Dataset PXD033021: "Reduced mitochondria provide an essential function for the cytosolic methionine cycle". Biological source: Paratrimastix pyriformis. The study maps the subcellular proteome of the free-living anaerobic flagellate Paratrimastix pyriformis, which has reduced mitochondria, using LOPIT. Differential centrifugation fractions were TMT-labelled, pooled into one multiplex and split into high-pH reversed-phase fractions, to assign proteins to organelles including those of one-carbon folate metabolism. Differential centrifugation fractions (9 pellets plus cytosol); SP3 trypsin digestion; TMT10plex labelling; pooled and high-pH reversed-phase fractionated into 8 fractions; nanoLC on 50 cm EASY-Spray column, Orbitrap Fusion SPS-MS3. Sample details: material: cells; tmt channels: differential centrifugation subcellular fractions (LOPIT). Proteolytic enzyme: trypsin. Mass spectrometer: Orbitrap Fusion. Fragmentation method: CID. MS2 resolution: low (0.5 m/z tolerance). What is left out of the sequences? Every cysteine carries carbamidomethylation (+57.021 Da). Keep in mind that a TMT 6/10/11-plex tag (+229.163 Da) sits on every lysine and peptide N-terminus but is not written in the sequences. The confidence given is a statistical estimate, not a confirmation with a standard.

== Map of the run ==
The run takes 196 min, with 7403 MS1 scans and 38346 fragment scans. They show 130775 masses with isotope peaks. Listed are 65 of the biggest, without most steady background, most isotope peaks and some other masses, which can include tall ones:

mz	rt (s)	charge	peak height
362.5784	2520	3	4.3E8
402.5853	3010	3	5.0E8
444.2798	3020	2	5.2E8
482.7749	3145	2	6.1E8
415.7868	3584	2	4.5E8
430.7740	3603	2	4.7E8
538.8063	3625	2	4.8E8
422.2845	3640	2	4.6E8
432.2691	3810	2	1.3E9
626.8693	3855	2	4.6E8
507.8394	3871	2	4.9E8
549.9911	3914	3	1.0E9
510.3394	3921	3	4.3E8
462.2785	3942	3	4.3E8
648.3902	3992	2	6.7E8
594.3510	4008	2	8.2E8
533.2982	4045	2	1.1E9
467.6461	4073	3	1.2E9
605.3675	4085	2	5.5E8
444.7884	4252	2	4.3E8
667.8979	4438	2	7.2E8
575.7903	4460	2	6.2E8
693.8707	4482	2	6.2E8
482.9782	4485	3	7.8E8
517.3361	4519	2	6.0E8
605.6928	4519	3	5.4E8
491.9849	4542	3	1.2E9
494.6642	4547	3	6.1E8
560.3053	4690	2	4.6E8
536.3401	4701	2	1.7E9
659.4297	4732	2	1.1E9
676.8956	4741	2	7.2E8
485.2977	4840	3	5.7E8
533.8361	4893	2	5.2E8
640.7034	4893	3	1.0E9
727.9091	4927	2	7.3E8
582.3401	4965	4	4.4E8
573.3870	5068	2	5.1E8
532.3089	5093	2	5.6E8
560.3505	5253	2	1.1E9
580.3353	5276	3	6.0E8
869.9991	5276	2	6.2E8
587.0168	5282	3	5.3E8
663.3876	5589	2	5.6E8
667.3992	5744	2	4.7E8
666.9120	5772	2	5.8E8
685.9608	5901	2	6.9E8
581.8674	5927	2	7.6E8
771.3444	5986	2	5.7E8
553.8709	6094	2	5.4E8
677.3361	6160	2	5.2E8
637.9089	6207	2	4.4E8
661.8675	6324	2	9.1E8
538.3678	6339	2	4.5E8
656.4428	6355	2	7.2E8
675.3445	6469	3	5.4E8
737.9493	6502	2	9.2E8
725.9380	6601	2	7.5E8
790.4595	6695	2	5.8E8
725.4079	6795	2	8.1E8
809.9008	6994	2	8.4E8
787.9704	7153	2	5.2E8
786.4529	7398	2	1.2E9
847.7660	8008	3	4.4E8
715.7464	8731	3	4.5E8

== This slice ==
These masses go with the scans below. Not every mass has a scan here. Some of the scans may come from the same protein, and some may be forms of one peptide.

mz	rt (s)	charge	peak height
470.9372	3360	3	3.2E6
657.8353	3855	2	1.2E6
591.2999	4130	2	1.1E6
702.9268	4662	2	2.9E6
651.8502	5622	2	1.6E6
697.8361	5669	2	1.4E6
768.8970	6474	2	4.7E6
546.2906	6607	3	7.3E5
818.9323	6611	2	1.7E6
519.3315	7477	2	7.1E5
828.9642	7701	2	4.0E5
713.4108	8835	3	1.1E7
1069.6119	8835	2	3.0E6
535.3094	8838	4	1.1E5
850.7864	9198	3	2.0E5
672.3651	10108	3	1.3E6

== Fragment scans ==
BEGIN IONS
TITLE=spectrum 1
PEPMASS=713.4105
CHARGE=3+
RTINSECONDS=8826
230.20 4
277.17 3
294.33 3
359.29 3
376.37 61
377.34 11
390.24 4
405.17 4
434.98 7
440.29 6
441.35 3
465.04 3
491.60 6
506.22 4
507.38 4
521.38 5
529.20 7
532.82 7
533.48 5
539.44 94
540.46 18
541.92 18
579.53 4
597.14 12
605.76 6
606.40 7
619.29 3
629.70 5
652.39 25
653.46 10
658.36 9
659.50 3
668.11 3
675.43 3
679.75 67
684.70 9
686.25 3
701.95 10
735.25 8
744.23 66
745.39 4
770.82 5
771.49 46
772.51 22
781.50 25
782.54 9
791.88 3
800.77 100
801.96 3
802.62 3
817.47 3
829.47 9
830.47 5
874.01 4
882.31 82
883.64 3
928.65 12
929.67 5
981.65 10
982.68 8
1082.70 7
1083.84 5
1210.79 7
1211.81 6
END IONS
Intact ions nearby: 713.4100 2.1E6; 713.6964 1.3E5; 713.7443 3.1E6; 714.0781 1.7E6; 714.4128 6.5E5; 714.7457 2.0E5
Ions assigned:
376.37,y1
377.34,y1 M+1
521.38,y2-H2O
532.82,b8-H2O 2+
539.44,y2
540.46,y2 M+1
541.92,b8 2+
579.53,y7 2+
597.14,b9-H2O 2+
652.39,y3
653.46,y3 M+1
658.36,b4
659.50,b4 M+1
679.75,b10 2+
684.70,y9 2+
744.23,b11 2+
771.49,b5
772.51,b5 M+1
781.50,y4
782.54,y4 M+1
800.77,b12 2+
882.31,b13 2+
928.65,y5
929.67,y5 M+1
981.65,b7
982.68,b7 M+1
1082.70,b8
1083.84,b8 M+1
1210.79,b9
1211.81,b9 M+1
Call: EAVELPLTQFELYK 0.99

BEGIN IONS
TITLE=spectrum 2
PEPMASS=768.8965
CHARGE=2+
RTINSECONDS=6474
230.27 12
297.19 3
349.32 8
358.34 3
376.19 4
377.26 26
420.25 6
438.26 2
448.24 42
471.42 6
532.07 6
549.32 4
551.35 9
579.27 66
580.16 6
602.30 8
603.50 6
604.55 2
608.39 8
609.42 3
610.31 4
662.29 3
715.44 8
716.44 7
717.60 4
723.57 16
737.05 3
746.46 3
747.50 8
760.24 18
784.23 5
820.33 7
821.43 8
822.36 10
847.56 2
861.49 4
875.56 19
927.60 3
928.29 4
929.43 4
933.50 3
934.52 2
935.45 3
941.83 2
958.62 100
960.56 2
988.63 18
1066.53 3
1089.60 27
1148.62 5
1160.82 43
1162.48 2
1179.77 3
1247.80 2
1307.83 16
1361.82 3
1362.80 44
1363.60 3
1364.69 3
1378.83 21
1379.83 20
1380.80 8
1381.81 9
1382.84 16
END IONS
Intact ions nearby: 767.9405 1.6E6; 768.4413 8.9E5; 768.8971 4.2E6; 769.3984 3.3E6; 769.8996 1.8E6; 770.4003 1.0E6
Ions assigned:
349.32,a1
377.26,b1
420.25,a2
448.24,b2
549.32,y4
551.35,a3
579.27,b3
580.16,b3 M+1
662.29,y5
747.50,b5
760.24,precursor-H2O 2+
847.56,a6
861.49,y7
875.56,b6
958.62,y8
960.56,a7
988.63,b7
1089.60,y9
1148.62,b8
1160.82,y10
1247.80,b9
1362.80,b10
Call: FAMPAQICVDR 0.99

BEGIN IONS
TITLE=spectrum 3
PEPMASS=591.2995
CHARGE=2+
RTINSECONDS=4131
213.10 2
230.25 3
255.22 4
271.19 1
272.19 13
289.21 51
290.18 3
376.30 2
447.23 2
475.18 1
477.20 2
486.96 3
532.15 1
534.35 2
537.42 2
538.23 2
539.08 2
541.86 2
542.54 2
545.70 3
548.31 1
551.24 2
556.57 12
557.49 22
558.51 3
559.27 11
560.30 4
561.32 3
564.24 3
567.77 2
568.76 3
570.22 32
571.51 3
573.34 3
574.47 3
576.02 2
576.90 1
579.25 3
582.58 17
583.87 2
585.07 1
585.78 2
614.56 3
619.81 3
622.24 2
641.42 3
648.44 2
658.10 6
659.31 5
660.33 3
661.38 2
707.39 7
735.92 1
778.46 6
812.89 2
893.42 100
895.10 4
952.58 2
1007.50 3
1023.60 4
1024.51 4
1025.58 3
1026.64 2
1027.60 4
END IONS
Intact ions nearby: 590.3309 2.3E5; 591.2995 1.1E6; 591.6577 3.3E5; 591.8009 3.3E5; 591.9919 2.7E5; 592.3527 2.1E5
Ions assigned:
272.19,y2-NH3
289.21,y2
560.30,b3
582.58,precursor-H2O 2+
622.24,y5
707.39,b4
778.46,b5
893.42,b6
1007.50,b7
Call: GCLFADNR 0.99

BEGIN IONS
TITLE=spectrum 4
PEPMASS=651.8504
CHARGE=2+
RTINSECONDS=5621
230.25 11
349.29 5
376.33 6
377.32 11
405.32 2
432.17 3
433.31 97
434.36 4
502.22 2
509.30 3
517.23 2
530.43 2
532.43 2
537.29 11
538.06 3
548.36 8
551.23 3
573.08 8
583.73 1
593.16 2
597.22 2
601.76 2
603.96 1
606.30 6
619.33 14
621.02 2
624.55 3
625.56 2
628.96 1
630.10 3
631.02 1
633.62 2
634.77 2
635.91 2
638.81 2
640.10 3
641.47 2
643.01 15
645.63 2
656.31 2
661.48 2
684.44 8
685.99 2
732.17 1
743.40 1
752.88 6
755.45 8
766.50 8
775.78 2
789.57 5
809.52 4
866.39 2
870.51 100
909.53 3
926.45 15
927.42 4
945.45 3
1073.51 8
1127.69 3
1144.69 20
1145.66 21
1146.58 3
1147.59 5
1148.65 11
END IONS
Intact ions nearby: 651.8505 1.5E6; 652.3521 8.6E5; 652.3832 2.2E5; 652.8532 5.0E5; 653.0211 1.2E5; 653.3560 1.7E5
Ions assigned:
349.29,a1
376.33,y1
377.32,b1
433.31,y2
434.36,y2 M+1
509.30,a2
530.43,y3-H2O
537.29,b2
548.36,y3
619.33,y4
643.01,precursor-H2O 2+
656.31,a3
684.44,b3
755.45,b4
766.50,y5
870.51,b5
926.45,y6
927.42,b6
Call: FCFADGK 0.99

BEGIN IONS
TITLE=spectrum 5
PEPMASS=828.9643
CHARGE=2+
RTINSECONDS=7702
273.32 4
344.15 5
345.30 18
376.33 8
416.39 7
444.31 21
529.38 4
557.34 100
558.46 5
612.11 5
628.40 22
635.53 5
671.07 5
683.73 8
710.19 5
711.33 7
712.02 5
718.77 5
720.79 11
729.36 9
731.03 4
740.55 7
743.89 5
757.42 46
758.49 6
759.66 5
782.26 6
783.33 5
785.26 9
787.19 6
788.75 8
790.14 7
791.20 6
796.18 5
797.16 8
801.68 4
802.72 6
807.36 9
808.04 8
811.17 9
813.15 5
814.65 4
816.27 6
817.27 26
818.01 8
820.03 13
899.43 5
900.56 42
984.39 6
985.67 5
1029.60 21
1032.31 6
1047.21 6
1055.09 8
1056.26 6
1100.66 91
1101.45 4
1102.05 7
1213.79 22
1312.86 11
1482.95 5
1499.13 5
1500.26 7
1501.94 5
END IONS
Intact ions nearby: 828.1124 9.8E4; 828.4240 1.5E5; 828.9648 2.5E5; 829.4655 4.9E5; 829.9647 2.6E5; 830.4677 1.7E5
Ions assigned:
345.30,b1
416.39,a2
444.31,y4 or b2
529.38,a3
557.34,y5 or b3
628.40,b4
729.36,a5
757.42,b5
758.49,b5 M+1
820.03,precursor-H2O 2+
900.56,y8
985.67,b7
1029.60,y9
1100.66,y10
1213.79,y11 or b9
1312.86,y12
1482.95,b12
Call: DVIAEPMDLGLVR 0.99

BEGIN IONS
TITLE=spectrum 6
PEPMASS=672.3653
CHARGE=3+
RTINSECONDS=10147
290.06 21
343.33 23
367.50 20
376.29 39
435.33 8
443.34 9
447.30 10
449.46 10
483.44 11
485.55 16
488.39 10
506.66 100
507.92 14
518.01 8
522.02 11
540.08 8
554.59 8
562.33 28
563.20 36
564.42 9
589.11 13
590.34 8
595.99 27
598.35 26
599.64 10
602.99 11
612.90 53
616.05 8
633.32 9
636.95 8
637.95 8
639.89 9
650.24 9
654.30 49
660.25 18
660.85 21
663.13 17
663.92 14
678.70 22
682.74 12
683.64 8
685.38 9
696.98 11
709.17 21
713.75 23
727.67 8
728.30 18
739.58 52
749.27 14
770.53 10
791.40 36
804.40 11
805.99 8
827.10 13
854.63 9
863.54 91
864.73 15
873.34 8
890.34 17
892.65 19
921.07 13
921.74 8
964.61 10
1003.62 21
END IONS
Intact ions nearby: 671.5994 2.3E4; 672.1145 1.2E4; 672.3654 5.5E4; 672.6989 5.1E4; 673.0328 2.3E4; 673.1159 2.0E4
Ions assigned:
290.06,y2
343.33,b4 2+
506.66,b7 2+
563.20,b8 2+
589.11,y5
612.90,b9 2+
660.25,y6
685.38,b4
713.75,b11 2+
749.27,b12 2+
791.40,y7
805.99,b13 2+
863.54,b14 2+
873.34,y8-NH3
890.34,y8
921.07,b15 2+
Call: RPSDLVDLVMAALDDR 0.99

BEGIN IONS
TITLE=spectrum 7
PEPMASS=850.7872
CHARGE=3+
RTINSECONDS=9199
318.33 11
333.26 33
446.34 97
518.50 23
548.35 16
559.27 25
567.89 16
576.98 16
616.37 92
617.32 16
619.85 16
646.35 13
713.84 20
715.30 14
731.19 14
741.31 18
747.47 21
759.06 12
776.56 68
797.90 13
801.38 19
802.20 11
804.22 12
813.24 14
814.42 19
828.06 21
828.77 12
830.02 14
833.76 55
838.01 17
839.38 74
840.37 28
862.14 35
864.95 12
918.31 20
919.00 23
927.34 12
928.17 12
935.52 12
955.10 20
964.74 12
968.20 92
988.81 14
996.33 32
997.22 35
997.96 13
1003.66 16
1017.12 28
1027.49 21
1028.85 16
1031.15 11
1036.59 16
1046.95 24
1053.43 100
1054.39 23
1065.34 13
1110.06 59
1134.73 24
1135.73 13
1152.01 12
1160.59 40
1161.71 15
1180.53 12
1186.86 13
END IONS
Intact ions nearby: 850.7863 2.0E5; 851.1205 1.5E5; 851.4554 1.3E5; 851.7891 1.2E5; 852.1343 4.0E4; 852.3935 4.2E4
Ions assigned: nothing assigned
Call: not identified

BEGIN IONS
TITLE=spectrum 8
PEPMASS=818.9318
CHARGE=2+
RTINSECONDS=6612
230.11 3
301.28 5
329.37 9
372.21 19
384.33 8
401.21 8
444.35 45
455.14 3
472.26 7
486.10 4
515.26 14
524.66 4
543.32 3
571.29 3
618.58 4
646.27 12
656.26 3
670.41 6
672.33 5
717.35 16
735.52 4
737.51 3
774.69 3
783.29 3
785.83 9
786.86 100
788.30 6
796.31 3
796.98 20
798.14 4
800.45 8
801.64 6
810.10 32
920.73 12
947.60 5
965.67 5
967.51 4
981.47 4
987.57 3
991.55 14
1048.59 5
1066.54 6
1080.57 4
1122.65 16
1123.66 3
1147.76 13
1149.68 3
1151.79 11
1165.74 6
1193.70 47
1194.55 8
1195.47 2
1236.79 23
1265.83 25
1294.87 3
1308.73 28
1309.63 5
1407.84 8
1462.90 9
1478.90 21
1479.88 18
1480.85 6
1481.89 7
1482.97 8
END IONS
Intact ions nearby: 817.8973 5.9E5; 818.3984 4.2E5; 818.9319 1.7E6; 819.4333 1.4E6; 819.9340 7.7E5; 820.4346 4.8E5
Ions assigned:
301.28,a1
329.37,b1
384.33,y3-NH3
401.21,y3
444.35,b2
472.26,y4
515.26,b3
571.29,y5
618.58,a4
646.27,b4
672.33,y6
717.35,b5
800.45,b6-H2O
810.10,precursor-H2O 2+
920.73,y8
947.60,b7-H2O
965.67,b7
991.55,y9
1048.59,b8-H2O
1066.54,b8
1122.65,y10
1123.66,y10 M+1
1147.76,b9-H2O
1165.74,b9
1193.70,y11
1194.55,y11 M+1
1236.79,b10
1308.73,y12
1309.63,y12 M+1
1462.90,b12
Call: VDAMATFTVAPER 0.99

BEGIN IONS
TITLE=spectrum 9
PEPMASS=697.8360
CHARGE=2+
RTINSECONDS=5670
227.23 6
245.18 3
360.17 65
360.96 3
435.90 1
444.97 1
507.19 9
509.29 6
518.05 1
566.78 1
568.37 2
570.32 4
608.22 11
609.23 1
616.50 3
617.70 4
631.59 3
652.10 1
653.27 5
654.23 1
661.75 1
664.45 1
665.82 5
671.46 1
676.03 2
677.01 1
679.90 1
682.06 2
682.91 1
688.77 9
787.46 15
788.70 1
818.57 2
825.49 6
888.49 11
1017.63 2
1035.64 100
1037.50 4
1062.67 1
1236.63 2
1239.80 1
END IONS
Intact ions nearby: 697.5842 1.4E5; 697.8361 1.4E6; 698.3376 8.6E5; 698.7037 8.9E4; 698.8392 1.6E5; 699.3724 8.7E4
Ions assigned:
245.18,y2-H2O
360.17,y3
507.19,y4
608.22,y5
609.23,y5 M+1
688.77,precursor-H2O 2+
787.46,b6
888.49,b7
1035.64,b8
Call: EGNSAVTFPED 0.95

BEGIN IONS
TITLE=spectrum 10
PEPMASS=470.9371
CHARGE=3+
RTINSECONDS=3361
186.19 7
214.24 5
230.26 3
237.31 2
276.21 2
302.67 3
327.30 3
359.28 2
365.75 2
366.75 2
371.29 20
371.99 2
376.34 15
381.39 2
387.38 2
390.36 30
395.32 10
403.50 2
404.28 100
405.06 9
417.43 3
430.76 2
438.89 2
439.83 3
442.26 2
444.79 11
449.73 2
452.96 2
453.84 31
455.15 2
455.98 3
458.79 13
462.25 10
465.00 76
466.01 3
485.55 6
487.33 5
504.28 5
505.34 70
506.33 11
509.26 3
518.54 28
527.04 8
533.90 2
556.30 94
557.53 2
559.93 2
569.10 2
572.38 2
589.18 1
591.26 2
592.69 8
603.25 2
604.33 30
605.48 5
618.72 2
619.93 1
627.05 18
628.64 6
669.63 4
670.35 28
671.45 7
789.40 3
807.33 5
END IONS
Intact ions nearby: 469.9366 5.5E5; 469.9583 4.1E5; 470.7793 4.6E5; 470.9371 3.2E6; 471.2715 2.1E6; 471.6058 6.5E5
Ions assigned:
371.29,y4 2+
376.34,y1
395.32,b5-H2O 2+
404.28,b5 2+
444.79,b6-H2O 2+
453.84,b6 2+
465.00,precursor-H2O 3+
487.33,y2-H2O
505.34,y2
506.33,y2 M+1
527.04,y7 2+
604.33,y3
605.48,y3 M+1
670.35,b4
671.45,b4 M+1
789.40,b5-H2O
807.33,b5
Call: EVPDHVEK 0.65

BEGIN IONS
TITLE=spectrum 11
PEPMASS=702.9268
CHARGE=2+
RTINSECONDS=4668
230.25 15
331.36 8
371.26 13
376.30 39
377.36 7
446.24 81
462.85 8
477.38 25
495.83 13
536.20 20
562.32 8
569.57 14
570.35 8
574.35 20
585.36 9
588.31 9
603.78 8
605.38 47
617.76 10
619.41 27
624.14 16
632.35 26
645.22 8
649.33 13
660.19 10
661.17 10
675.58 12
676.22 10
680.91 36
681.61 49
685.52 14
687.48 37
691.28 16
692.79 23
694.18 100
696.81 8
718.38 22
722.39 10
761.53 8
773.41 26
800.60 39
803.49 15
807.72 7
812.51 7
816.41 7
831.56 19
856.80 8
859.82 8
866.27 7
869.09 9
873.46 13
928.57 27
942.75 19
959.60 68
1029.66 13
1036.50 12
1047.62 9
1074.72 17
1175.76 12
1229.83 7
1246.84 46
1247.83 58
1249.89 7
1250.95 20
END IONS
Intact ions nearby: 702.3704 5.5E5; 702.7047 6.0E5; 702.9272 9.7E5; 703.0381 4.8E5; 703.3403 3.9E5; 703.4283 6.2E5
Ions assigned:
331.36,b1
376.30,y1
377.36,y1 M+1
446.24,b2
477.38,y2
574.35,b3
605.38,y3
687.48,b4
694.18,precursor-H2O 2+
718.38,y4
800.60,b5
831.56,y5
928.57,b6
959.60,y6
1029.66,b7
1074.72,y7
Call: TDQLIQTK 0.99

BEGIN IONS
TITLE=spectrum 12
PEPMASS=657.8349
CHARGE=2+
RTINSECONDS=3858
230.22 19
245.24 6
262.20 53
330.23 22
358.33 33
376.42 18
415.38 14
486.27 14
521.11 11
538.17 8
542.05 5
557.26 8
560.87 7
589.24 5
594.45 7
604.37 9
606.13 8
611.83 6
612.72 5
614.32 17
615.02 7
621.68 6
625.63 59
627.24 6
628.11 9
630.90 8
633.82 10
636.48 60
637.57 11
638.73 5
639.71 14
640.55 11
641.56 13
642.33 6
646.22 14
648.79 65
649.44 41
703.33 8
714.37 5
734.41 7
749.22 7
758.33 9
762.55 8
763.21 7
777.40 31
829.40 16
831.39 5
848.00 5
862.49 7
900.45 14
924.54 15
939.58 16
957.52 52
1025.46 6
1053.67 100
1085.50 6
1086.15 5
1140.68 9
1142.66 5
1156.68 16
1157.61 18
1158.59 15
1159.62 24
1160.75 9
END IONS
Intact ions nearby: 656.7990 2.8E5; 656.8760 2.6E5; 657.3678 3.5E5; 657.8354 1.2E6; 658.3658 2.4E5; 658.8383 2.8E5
Ions assigned:
245.24,y2-NH3
262.20,y2
330.23,a1
358.33,b1
415.38,b2 or y7 2+
486.27,b3
538.17,y4
557.26,b4
614.32,b5
648.79,precursor-H2O 2+
758.33,y6
777.40,b6
829.40,y7
900.45,y8
924.54,b7
957.52,y9
1053.67,b8
1140.68,b9
Call: QGAAGYFESR 0.99

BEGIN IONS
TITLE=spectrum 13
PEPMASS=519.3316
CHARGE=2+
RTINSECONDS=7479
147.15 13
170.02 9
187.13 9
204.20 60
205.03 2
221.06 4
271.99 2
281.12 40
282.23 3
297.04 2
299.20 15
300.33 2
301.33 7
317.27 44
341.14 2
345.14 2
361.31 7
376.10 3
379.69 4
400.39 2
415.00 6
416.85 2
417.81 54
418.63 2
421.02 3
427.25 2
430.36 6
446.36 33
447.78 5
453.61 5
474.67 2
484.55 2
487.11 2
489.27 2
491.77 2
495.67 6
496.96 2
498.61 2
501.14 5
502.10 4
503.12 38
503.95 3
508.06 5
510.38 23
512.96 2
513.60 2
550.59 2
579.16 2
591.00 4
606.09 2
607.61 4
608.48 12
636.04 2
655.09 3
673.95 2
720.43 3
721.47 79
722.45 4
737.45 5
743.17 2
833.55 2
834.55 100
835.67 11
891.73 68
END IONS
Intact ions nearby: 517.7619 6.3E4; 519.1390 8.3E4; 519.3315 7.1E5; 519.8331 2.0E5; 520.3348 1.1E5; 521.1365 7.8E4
Ions assigned:
147.15,y1
187.13,y2-NH3
204.20,y2
299.20,y3-H2O
301.33,b1
317.27,y3
430.36,y4
510.38,precursor-H2O 2+
608.48,b4
721.47,b5
722.45,b5 M+1
737.45,y7
834.55,b6
835.67,b6 M+1
891.73,b7
Call: APPLLIGQ 0.99

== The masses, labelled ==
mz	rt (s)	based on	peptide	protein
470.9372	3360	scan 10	EVPDHVEK (uncertain)	Uncharacterized protein (A0ABQ8U616), if the peptide is right
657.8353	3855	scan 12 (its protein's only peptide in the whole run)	QGAAGYFESR	Uncharacterized protein (A0ABQ8UVE9) (rests on one peptide)
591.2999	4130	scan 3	GCLFADNR	26S proteasome regulatory subunit 6B (A0ABQ8UPX1)
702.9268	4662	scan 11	TDQLIQTK	E3 ubiquitin-protein ligase HECTD1 (A0ABQ8UFU3)
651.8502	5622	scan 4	FCFADGK	Uncharacterized protein (A0ABQ8U616)
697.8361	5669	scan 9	EGNSAVTFPED	Uncharacterized protein (A0ABQ8U616)
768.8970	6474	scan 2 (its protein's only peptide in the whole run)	FAMPAQICVDR	DDRGK domain (A0ABQ8UM71) (rests on one peptide)
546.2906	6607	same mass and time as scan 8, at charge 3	VDAMATFTVAPER	E3 ubiquitin-protein ligase HECTD1 (A0ABQ8UFU3)
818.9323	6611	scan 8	VDAMATFTVAPER	E3 ubiquitin-protein ligase HECTD1 (A0ABQ8UFU3)
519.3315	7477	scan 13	APPLLIGQ	26S proteasome regulatory subunit 6B (A0ABQ8UPX1)
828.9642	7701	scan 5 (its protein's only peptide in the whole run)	DVIAEPMDLGLVR	Transcription initiation factor TFIID subunit 1 (A0ABQ8UT12) (rests on one peptide)
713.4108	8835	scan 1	EAVELPLTQFELYK	26S proteasome regulatory subunit 6B (A0ABQ8UPX1)
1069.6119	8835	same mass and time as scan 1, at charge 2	EAVELPLTQFELYK	26S proteasome regulatory subunit 6B (A0ABQ8UPX1)
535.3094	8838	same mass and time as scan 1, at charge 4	EAVELPLTQFELYK	26S proteasome regulatory subunit 6B (A0ABQ8UPX1)
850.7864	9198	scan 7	unknown	-
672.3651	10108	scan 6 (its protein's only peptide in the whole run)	RPSDLVDLVMAALDDR	Uncharacterized protein (A0ABQ8UJI3) (rests on one peptide)

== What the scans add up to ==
- Scans 1, 3 and 13: 3 peptides of 26S proteasome regulatory subunit 6B (PAPYR_3139, A0ABQ8UPX1). These scans cover residues 414-421, 1983-1990 and 2078-2091 of its 2317 residues.
- Scans 4 and 9: 2 peptides of Uncharacterized protein (PAPYR_10427, A0ABQ8U616). These scans cover residues 145-151 and 278-288 of its 288 residues. Scan 10 may belong here too.
- Scans 8 and 11: 2 peptides of E3 ubiquitin-protein ligase HECTD1 (PAPYR_7289, A0ABQ8UFU3). These scans cover residues 376-383 and 646-658 of its 698 residues.